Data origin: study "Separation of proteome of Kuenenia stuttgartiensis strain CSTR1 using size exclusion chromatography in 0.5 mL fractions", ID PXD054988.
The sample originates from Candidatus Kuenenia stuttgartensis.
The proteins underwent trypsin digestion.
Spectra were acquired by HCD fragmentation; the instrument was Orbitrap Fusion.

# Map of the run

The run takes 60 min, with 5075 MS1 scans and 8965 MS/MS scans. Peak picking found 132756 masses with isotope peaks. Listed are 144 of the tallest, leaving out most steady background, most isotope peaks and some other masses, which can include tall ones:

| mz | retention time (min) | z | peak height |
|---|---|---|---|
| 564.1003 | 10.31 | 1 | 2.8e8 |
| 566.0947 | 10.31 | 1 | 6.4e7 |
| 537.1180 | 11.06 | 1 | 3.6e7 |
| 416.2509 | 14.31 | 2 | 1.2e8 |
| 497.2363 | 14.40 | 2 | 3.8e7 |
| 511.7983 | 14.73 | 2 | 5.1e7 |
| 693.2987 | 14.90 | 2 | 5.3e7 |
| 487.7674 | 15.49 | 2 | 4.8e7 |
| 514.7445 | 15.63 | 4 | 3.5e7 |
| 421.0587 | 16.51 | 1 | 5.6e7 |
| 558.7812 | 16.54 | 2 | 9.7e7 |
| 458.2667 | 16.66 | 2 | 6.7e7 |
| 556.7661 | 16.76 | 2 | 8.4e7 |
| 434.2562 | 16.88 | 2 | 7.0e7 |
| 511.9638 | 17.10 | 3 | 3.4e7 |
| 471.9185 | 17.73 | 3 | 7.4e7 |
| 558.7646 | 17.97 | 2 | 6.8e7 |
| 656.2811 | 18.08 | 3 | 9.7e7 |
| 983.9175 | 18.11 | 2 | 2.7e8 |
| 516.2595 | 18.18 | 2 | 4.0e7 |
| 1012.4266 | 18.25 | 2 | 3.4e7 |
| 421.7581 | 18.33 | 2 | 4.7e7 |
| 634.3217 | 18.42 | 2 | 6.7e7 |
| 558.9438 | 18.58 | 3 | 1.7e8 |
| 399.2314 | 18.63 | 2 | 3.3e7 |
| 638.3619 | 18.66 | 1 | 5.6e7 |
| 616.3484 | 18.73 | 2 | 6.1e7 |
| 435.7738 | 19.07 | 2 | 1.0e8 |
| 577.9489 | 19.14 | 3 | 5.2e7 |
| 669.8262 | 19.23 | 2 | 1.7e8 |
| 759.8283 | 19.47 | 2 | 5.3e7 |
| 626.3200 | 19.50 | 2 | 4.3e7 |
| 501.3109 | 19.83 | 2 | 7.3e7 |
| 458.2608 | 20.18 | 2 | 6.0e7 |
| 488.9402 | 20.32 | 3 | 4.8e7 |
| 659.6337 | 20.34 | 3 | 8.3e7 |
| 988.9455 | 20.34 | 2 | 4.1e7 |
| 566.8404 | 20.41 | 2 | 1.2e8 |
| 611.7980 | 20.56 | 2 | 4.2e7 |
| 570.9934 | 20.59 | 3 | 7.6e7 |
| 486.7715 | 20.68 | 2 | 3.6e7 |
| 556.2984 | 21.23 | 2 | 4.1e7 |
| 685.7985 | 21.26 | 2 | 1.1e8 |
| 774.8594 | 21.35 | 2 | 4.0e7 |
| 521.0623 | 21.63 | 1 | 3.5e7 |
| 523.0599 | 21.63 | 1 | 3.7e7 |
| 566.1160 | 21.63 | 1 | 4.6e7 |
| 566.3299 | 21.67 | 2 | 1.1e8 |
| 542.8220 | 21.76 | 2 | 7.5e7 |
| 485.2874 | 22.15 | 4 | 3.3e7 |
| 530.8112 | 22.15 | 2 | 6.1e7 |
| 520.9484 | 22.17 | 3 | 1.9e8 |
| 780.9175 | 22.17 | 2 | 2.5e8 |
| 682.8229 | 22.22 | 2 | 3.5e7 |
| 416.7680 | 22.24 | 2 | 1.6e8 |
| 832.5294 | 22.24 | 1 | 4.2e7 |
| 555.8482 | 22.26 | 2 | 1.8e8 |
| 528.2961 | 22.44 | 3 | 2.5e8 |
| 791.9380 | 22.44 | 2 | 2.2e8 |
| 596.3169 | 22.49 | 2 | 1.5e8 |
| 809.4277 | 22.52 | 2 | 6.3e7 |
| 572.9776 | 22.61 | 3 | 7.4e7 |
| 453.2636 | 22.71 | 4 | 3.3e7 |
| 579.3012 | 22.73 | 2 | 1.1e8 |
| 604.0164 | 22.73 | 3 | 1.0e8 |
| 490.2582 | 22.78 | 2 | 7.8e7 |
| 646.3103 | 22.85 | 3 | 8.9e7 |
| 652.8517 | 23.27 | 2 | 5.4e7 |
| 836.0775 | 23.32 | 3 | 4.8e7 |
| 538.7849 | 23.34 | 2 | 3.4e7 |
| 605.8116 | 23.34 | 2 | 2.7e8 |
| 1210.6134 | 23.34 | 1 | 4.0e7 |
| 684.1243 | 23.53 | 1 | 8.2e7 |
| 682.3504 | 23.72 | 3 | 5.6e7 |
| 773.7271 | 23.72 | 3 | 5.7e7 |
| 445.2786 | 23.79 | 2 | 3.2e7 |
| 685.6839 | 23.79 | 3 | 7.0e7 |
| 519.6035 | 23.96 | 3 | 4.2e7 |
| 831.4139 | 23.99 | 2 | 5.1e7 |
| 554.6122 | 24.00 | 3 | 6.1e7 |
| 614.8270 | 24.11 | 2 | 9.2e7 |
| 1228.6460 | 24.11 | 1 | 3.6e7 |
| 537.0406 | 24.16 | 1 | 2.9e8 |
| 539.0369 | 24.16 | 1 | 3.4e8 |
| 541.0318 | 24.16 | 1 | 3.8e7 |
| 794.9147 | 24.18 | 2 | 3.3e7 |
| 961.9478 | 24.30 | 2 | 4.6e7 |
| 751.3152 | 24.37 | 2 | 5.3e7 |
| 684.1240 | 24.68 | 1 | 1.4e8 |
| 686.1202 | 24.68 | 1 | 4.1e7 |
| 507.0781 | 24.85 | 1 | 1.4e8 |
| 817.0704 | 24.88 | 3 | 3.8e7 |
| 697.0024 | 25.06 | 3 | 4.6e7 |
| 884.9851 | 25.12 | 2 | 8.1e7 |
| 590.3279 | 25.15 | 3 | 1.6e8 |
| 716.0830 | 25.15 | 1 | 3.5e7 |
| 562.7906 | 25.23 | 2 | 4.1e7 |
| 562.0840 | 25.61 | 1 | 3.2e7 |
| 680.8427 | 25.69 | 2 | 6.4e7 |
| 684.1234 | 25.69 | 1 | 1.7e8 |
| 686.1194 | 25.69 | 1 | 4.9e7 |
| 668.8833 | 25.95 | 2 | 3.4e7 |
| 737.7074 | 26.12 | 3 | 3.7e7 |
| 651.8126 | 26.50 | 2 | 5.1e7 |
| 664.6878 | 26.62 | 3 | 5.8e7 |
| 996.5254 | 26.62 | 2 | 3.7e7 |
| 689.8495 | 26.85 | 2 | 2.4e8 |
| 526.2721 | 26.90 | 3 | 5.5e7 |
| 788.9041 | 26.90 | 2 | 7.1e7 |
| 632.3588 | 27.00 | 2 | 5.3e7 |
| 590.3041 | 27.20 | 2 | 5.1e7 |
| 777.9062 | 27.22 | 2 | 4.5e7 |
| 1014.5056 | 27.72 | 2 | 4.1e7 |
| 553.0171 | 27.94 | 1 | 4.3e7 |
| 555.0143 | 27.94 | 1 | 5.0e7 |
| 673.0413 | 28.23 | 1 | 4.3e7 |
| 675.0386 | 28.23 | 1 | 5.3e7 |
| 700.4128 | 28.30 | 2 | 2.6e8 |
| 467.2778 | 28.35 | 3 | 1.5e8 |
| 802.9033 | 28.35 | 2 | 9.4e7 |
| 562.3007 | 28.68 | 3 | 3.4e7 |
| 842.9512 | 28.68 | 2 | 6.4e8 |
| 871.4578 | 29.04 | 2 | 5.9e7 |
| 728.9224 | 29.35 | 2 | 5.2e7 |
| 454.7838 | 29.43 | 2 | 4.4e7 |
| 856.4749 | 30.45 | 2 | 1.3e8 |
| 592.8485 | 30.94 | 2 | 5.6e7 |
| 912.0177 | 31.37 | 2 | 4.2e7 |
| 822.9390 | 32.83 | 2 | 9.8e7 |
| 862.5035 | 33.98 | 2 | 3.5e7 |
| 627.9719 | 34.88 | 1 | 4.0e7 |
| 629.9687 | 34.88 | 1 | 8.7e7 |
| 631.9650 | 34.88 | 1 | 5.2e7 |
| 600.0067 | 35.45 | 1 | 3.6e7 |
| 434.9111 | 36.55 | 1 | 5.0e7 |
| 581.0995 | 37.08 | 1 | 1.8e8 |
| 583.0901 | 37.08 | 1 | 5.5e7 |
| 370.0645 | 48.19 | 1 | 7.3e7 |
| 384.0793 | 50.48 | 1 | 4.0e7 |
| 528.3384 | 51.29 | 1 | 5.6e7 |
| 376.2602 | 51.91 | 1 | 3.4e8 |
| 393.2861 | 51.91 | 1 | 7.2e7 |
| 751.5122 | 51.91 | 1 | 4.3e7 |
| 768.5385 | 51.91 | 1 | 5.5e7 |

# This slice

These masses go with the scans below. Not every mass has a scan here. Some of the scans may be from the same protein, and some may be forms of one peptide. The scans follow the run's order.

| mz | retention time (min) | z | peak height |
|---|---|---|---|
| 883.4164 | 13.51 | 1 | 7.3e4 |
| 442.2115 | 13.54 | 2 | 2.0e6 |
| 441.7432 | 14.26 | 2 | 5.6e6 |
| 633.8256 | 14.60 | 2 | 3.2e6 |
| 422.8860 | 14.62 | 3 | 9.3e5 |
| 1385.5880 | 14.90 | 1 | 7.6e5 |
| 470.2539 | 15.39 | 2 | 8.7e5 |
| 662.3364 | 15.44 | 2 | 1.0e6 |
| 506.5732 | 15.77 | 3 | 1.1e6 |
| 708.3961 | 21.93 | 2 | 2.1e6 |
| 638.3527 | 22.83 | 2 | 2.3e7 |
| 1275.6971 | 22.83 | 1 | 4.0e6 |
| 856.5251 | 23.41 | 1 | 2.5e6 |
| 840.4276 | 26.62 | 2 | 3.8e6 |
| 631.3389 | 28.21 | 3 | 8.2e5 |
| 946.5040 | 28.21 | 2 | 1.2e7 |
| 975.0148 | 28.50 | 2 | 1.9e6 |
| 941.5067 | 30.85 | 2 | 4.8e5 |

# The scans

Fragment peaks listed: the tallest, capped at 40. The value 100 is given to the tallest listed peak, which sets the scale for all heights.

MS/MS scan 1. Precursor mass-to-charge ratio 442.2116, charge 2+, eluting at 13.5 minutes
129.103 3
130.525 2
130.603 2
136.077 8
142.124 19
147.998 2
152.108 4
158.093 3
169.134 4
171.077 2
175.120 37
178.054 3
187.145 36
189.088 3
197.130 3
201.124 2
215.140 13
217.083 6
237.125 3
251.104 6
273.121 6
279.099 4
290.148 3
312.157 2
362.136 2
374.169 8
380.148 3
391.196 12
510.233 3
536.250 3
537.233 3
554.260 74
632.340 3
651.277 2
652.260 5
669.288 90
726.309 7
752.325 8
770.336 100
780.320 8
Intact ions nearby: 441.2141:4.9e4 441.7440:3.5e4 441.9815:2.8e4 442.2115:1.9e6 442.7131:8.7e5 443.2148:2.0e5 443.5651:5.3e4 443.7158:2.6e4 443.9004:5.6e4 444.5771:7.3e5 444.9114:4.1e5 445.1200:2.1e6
Peaks accounted for: 175.120: y(1), 290.148: y(2), 391.196: y(3), 554.260: y(4), 669.288: y(5), 770.336: y(6), 215.140: b(2), 158.093: y(1)-NH3, 273.121: y(2)-NH3, 374.169: y(3)-NH3, 536.250: y(4)-H2O, 537.233: y(4)-NH3, 651.277: y(5)-H2O, 652.260: y(5)-NH3, 752.325: y(6)-H2O, 197.130: b(2)-H2O, 312.157: b(3)-H2O, 187.145: a(2), 189.088: TD-CO internal, 217.083: TD internal, 251.104: DY-CO internal, 279.099: DY internal, 362.136: TDY-H2O internal, 380.148: TDY internal, 136.077: Imm-Y
Plausible peptides:
1) ITDYTDR (prob. 99%)
Protein: Beta-ketoacyl-[acyl-carrier-protein] synthase III (fabH, Q1PYH3, Kuenenia stuttgartiensis)

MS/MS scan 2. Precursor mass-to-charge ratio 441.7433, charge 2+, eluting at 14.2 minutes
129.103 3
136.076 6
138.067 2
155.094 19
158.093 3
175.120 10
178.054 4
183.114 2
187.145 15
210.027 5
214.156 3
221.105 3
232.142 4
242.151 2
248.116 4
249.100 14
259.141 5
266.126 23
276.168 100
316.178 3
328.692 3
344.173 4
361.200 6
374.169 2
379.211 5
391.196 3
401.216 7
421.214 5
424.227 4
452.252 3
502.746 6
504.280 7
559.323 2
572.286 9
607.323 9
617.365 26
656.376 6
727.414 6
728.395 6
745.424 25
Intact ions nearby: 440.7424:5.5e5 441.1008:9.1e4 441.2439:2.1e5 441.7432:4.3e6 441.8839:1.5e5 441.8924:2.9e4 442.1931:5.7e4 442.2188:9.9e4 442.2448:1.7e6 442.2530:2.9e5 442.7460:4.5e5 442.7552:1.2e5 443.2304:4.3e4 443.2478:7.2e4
Peaks accounted for: 175.120: y(1), 276.168: y(2), 391.196: y(3), 504.280: y(4), 617.365: y(5), 745.424: y(6), 266.126: b(2), 379.211: b(3), 607.323: b(5), 158.093: y(1)-NH3, 259.141: y(2)-NH3, 374.169: y(3)-NH3, 727.414: y(6)-H2O, 728.395: y(6)-NH3, 248.116: b(2)-H2O, 249.100: b(2)-NH3, 361.200: b(3)-H2O, 214.156: QI-CO internal, 242.151: QI internal
Plausible peptides:
1) HQILDTR (prob. 99%)
Protein: Beta-ketoacyl-[acyl-carrier-protein] synthase III (fabH, Q1PYH3, Kuenenia stuttgartiensis)

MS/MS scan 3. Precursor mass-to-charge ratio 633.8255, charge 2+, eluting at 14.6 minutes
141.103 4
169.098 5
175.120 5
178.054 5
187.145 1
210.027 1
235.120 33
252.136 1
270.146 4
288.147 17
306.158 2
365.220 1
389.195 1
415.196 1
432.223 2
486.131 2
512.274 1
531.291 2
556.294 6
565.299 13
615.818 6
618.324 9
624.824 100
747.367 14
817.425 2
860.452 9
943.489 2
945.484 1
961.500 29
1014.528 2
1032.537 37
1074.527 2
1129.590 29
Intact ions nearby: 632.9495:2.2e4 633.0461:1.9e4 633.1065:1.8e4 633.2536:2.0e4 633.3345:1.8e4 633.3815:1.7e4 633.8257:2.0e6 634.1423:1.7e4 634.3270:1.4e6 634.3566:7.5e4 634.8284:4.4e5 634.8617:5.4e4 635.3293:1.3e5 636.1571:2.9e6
Peaks accounted for: 175.120: y(1), 432.223: y(3), 531.291: y(4), 618.324: y(5), 747.367: y(6), 860.452: y(7), 961.500: y(8), 1032.537: y(9), 1129.590: y(10), 565.299: y(10)^2, 235.120: b(2), 306.158: b(3), 415.196: y(3)-NH3, 943.489: y(8)-H2O, 1014.528: y(9)-H2O, 556.294: y(10)-H2O^2, 288.147: b(3)-H2O, 389.195: b(4)-H2O, 817.425: b(8)-H2O, 945.484: b(9)-H2O, 1074.527: b(10)-H2O, 624.824: parent-H2O^2, 141.103: PA-CO internal, 169.098: PA internal, 252.136: PAT-H2O internal, 270.146: PAT internal, 512.274: PATIE internal
Plausible peptides:
1) HPATIESVQER (prob. 99%)
Protein: Beta-ketoacyl-[acyl-carrier-protein] synthase III (fabH, Q1PYH3, Kuenenia stuttgartiensis)

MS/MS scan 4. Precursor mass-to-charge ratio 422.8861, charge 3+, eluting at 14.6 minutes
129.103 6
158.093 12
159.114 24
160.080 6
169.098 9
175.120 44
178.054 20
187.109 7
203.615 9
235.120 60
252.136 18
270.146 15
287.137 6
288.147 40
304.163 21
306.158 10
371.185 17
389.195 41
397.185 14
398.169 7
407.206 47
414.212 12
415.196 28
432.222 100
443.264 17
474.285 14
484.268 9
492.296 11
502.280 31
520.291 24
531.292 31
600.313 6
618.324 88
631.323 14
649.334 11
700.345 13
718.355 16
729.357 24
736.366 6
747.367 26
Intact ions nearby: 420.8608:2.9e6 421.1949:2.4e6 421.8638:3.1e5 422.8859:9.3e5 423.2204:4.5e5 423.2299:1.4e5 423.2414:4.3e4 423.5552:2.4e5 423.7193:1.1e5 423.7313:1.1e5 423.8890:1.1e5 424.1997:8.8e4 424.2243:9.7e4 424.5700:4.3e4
Same neutral mass as scan 3, at another charge and at about the same time. The peaks in common include scan 3's b(2), b(3), y(1), y(3), y(4), y(5) and y(6).
Peaks accounted for: 175.120: y(1), 304.163: y(2), 432.222: y(3), 531.292: y(4), 618.324: y(5), 747.367: y(6), 235.120: b(2), 306.158: b(3), 407.206: b(4), 520.291: b(5), 649.334: b(6), 736.366: b(7), 158.093: y(1)-NH3, 287.137: y(2)-NH3, 414.212: y(3)-H2O, 415.196: y(3)-NH3, 600.313: y(5)-H2O, 729.357: y(6)-H2O, 288.147: b(3)-H2O, 389.195: b(4)-H2O, 502.280: b(5)-H2O, 631.323: b(6)-H2O, 718.355: b(7)-H2O, 492.296: a(5), 159.114: SV-CO internal, 169.098: PA internal, 187.109: SV internal, 252.136: PAT-H2O internal, 270.146: PAT internal
Plausible peptides:
1) HPATIESVQER (prob. 99%)
Protein: Beta-ketoacyl-[acyl-carrier-protein] synthase III (fabH, Q1PYH3, Kuenenia stuttgartiensis)

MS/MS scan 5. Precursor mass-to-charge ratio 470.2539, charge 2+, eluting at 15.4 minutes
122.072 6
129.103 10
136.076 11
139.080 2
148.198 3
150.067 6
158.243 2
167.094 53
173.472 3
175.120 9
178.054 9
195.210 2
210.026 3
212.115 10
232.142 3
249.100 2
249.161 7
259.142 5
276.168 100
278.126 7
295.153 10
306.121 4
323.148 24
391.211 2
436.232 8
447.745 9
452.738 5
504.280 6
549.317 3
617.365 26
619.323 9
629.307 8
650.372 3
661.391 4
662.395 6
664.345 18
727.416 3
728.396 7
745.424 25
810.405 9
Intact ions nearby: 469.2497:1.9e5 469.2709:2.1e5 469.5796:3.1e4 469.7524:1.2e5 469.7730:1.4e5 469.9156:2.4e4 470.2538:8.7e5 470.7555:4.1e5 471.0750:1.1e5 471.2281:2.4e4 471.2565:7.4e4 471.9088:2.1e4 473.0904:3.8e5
Relative to scan 2, this peptide measures about 57.02 Da heavier. Shared peaks include that scan's y(1), y(2), y(4), y(5) and y(6). Moved by the same mass: scan 2's b(2) to 323.148, b(3) to 436.232, b(5) to 664.345.
Peaks accounted for: 175.120: y(1), 276.168: y(2), 504.280: y(4), 617.365: y(5), 745.424: y(6), 323.148: b(2), 436.232: b(3), 549.317: b(4), 664.345: b(5), 259.142: y(2)-NH3, 727.416: y(6)-H2O, 728.396: y(6)-NH3, 306.121: b(2)-NH3, 167.094: a(1), 295.153: a(2)
Plausible peptides:
1) H(+57.02)QILDTR (prob. 55%)
2) (+57.02)-HQILDTR (prob. 35%)
The site of the modification is ambiguous.
Protein: Beta-ketoacyl-[acyl-carrier-protein] synthase III (fabH, Q1PYH3, Kuenenia stuttgartiensis)

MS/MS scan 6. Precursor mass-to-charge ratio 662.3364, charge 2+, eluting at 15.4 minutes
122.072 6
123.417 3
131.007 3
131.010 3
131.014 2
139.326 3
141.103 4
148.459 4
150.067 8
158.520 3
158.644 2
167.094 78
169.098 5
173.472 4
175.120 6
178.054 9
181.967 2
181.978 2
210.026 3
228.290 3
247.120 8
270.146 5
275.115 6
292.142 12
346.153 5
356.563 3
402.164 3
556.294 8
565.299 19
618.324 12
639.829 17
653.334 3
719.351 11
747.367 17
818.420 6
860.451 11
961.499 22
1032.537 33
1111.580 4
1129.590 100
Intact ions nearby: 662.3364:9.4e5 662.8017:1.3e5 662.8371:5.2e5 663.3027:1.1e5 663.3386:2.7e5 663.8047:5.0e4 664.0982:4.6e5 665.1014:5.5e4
Relative to scan 4, the neutral mass is about 57.02 Da heavier. Recurring here: scan 4's y(1), y(5) and y(6). Shifted by that mass: that scan's b(2) to 292.142.
Peaks accounted for: 175.120: y(1), 618.324: y(5), 747.367: y(6), 860.451: y(7), 961.499: y(8), 1032.537: y(9), 1129.590: y(10), 565.299: y(10)^2, 292.142: b(2), 1111.580: y(10)-H2O, 556.294: y(10)-H2O^2, 167.094: a(1), 653.334: parent-H2O^2, 141.103: PA-CO internal, 169.098: PA internal, 270.146: PAT internal
Plausible peptides:
1) H(+57.02)PATIESVQER (prob. 50%)
2) (+57.02)-HPATIESVQER (prob. 40%)
The site of the modification is ambiguous.
Protein: Beta-ketoacyl-[acyl-carrier-protein] synthase III (fabH, Q1PYH3, Kuenenia stuttgartiensis)

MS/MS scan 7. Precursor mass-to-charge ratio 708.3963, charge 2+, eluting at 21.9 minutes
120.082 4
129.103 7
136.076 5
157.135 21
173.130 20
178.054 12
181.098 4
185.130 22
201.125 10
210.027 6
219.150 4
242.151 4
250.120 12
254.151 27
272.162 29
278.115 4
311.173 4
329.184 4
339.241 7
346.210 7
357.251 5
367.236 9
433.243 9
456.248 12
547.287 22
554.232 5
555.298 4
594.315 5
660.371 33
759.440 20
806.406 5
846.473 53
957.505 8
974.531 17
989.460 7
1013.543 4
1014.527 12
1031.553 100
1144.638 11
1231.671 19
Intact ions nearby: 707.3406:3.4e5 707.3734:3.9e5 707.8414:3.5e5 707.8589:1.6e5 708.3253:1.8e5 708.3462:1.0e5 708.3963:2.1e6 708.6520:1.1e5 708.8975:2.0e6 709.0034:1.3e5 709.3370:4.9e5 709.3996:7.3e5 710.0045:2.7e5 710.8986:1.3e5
Peaks accounted for: 346.210: y(4), 433.243: y(5), 547.287: y(6), 660.371: y(7), 759.440: y(8), 846.473: y(9), 974.531: y(10), 1031.553: y(11), 1144.638: y(12), 1231.671: y(13), 185.130: b(2), 272.162: b(3), 129.103: y(1)-H2O, 201.125: y(2)-NH3, 329.184: y(4)-NH3, 957.505: y(10)-NH3, 1013.543: y(11)-H2O, 1014.527: y(11)-NH3, 254.151: b(3)-H2O, 367.236: b(4)-H2O, 157.135: a(2)
Plausible peptides:
1) ALSIGQSVINSGAAK (prob. 99%)
Protein: Beta-ketoacyl-[acyl-carrier-protein] synthase III (fabH, Q1PYH3, Kuenenia stuttgartiensis)

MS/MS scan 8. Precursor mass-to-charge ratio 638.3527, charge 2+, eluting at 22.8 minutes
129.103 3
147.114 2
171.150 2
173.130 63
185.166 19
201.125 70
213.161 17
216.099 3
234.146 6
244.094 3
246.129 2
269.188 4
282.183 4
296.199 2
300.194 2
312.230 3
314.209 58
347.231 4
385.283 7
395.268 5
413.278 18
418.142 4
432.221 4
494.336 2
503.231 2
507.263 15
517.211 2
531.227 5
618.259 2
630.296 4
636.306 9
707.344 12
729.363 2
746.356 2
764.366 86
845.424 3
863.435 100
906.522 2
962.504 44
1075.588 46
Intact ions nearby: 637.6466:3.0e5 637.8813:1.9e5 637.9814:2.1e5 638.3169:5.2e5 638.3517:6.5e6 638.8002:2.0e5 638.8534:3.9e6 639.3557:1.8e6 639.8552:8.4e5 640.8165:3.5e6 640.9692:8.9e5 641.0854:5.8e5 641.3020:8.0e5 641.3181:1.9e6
Peaks accounted for: 147.114: y(1), 234.146: y(2), 347.231: y(3), 507.263: y(4), 636.306: y(5), 707.344: y(6), 764.366: y(7), 863.435: y(8), 432.221: y(8)^2, 962.504: y(9), 1075.588: y(10), 201.125: b(2), 314.209: b(3), 413.278: b(4), 129.103: y(1)-H2O, 746.356: y(7)-H2O, 845.424: y(8)-H2O, 296.199: b(3)-H2O, 395.268: b(4)-H2O, 494.336: b(5)-H2O, 173.130: a(2), 385.283: a(4), 185.166: VL-CO internal, 213.161: VL internal, 312.230: VLV internal, 418.142: GAEC(+57.02) internal
Plausible peptides:
1) TVLVVGAEC(+57.02)LSK (prob. 99%)
Protein: Beta-ketoacyl-[acyl-carrier-protein] synthase III (fabH, Q1PYH3, Kuenenia stuttgartiensis)

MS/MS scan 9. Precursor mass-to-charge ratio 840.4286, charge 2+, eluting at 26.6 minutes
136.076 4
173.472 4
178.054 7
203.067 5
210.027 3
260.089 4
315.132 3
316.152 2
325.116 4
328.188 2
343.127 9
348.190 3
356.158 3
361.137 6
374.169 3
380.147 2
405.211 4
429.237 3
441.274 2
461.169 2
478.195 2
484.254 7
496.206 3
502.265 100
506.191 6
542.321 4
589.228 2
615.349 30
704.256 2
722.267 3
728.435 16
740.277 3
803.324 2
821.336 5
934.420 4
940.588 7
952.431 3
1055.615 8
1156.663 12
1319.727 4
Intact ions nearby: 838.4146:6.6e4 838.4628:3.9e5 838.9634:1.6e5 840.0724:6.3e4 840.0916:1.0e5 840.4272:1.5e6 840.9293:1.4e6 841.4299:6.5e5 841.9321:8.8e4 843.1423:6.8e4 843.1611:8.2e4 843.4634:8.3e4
Peaks accounted for: 348.190: y(4), 405.211: y(5), 502.265: y(6), 615.349: y(7), 728.435: y(8), 940.588: y(10), 1055.615: y(11), 1156.663: y(12), 1319.727: y(13), 203.067: b(2), 260.089: b(3), 361.137: b(4), 740.277: b(7), 952.431: b(9), 484.254: y(6)-H2O, 343.127: b(4)-H2O, 506.191: b(5)-H2O, 722.267: b(7)-H2O, 821.336: b(8)-H2O, 934.420: b(9)-H2O, 316.152: TDV internal, 328.188: DVL internal, 356.158: PGGGS internal, 380.147: YTD internal, 429.237: TDVL internal, 441.274: DVLI internal, 136.076: Imm-Y
Plausible peptides:
1) SDGTYTDVLIIPGGGSK (prob. 99%)
Protein: Beta-ketoacyl-[acyl-carrier-protein] synthase III (fabH, Q1PYH3, Kuenenia stuttgartiensis)

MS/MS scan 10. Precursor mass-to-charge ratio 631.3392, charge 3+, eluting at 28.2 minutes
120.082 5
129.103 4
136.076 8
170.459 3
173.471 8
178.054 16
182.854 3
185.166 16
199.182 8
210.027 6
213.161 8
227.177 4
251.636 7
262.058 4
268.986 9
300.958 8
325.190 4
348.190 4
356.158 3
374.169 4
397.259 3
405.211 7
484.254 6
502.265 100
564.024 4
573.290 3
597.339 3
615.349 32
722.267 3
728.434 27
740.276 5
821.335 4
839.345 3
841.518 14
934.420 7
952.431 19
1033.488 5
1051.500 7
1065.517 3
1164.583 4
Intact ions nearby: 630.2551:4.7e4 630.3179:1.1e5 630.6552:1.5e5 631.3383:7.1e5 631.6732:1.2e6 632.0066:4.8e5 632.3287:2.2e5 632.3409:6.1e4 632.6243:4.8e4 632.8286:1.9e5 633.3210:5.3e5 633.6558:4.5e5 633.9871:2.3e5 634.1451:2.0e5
Against scan 9, this peptide measures about 212.15 Da heavier. Shared peaks include scan 9's y(4), y(5), y(6), y(7) and y(8). Shifted by that mass: that scan's b(4) to 573.290 (b(6) here), b(7) to 952.431 (b(9) here), b(9) to 1164.583 (b(11) here).
Peaks accounted for: 348.190: y(4), 405.211: y(5), 502.265: y(6), 251.636: y(6)^2, 615.349: y(7), 728.434: y(8), 841.518: y(9), 213.161: b(2), 573.290: b(6), 952.431: b(9), 1051.500: b(10), 1164.583: b(11), 129.103: y(1)-H2O, 484.254: y(6)-H2O, 597.339: y(7)-H2O, 934.420: b(9)-H2O, 1033.488: b(10)-H2O, 185.166: a(2), 199.182: LI-CO internal, 227.177: LI internal, 325.190: IPGG internal, 356.158: PGGGS internal, 136.076: Imm-Y
Plausible peptides:
1) LVSDGTYTDVLIIPGGGSK (prob. 99%)
Protein: Beta-ketoacyl-[acyl-carrier-protein] synthase III (fabH, Q1PYH3, Kuenenia stuttgartiensis)

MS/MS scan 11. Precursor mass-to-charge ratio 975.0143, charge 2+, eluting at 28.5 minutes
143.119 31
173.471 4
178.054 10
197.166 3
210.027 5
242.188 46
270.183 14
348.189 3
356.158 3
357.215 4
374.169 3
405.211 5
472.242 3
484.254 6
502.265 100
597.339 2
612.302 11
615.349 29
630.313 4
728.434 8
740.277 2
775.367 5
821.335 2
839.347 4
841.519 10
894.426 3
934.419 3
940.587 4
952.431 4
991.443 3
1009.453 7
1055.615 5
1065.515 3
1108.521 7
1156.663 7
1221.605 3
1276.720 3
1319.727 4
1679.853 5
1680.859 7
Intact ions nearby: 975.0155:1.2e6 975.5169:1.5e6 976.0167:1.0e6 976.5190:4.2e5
Compared with scan 10, the neutral mass is about 57.02 Da heavier. Recurring here: scan 10's y(4), y(5), y(6), y(7), y(8) and y(9). Shifted by that mass: scan 10's b(2) to 270.183, b(6) to 630.313, b(9) to 1009.453, b(10) to 1108.521, b(11) to 1221.605.
Peaks accounted for: 348.189: y(4), 405.211: y(5), 502.265: y(6), 615.349: y(7), 728.434: y(8), 841.519: y(9), 940.587: y(10), 1055.615: y(11), 1156.663: y(12), 1319.727: y(13), 1679.853: y(17), 270.183: b(2), 357.215: b(3), 472.242: b(4), 630.313: b(6), 894.426: b(8), 1009.453: b(9), 1108.521: b(10), 1221.605: b(11), 484.254: y(6)-H2O, 597.339: y(7)-H2O, 612.302: b(6)-H2O, 775.367: b(7)-H2O, 991.443: b(9)-H2O, 143.119: a(1), 242.188: a(2), 356.158: PGGGS internal, 1680.859: y(17)+i
Plausible peptides:
1) (+57.02)-LVSDGTYTDVLIIPGGGSK (prob. 70%)
Protein: Beta-ketoacyl-[acyl-carrier-protein] synthase III (fabH, Q1PYH3, Kuenenia stuttgartiensis), if the peptide is right

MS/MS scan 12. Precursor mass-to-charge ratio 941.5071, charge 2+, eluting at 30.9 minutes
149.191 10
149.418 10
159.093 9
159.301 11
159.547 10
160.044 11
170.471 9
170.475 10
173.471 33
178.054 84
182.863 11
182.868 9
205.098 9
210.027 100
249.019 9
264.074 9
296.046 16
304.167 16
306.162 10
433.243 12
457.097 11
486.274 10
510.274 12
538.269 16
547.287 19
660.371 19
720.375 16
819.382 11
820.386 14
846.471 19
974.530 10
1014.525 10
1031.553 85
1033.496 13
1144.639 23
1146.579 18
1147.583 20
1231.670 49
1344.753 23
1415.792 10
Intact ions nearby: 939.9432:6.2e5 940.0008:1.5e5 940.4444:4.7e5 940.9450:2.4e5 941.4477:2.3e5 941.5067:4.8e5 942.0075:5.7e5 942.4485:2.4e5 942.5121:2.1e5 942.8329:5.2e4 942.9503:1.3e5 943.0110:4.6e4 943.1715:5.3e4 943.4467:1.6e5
Against scan 7, the neutral mass is about 466.22 Da heavier. Shared peaks include scan 7's y(5), y(6), y(7), y(9), y(10), y(11), y(12) and y(13).
Peaks accounted for: 433.243: y(5), 547.287: y(6), 660.371: y(7), 846.471: y(9), 974.530: y(10), 1031.553: y(11), 1144.639: y(12), 1231.670: y(13), 1344.753: y(14), 1415.792: y(15), 205.098: b(2), 304.167: b(3), 538.269: b(5), 1014.525: y(11)-NH3, 720.375: b(7)-H2O, 510.274: a(5)
Plausible peptides:
1) GFVYALSIGQSVINSGAAK (prob. 99%)
Protein: Beta-ketoacyl-[acyl-carrier-protein] synthase III (fabH, Q1PYH3, Kuenenia stuttgartiensis)

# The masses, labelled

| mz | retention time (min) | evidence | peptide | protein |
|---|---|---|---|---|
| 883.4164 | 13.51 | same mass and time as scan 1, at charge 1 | ITDYTDR | fabH |
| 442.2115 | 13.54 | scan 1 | ITDYTDR | fabH |
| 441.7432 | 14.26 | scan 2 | HQILDTR | fabH |
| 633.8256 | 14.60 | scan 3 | HPATIESVQER | fabH |
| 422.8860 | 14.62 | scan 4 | HPATIESVQER | fabH |
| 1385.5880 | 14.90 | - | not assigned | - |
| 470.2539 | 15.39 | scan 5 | H(+57.02)QILDTR (site uncertain) | fabH |
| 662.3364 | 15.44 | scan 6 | H(+57.02)PATIESVQER (site uncertain) | fabH |
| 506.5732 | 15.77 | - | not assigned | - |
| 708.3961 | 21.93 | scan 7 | ALSIGQSVINSGAAK | fabH |
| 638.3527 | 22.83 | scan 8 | TVLVVGAEC(+57.02)LSK | fabH |
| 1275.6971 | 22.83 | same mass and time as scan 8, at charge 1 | TVLVVGAEC(+57.02)LSK | fabH |
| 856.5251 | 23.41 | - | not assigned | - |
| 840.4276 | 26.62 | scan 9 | SDGTYTDVLIIPGGGSK | fabH |
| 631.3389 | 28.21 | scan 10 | LVSDGTYTDVLIIPGGGSK | fabH |
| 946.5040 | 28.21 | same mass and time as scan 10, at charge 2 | LVSDGTYTDVLIIPGGGSK | fabH |
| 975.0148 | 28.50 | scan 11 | (+57.02)-LVSDGTYTDVLIIPGGGSK (uncertain) | fabH, if the peptide is right |
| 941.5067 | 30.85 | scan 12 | GFVYALSIGQSVINSGAAK | fabH |

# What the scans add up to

- Scans 1, 2, 3, 4, 5, 6, 7, 8, 9, 10 and 12: 8 peptides of Beta-ketoacyl-[acyl-carrier-protein] synthase III (fabH, Q1PYH3, Kuenenia stuttgartiensis). These scans cover residues 125-162 and 184-220 of its 336 residues. Scan 11 may belong here too.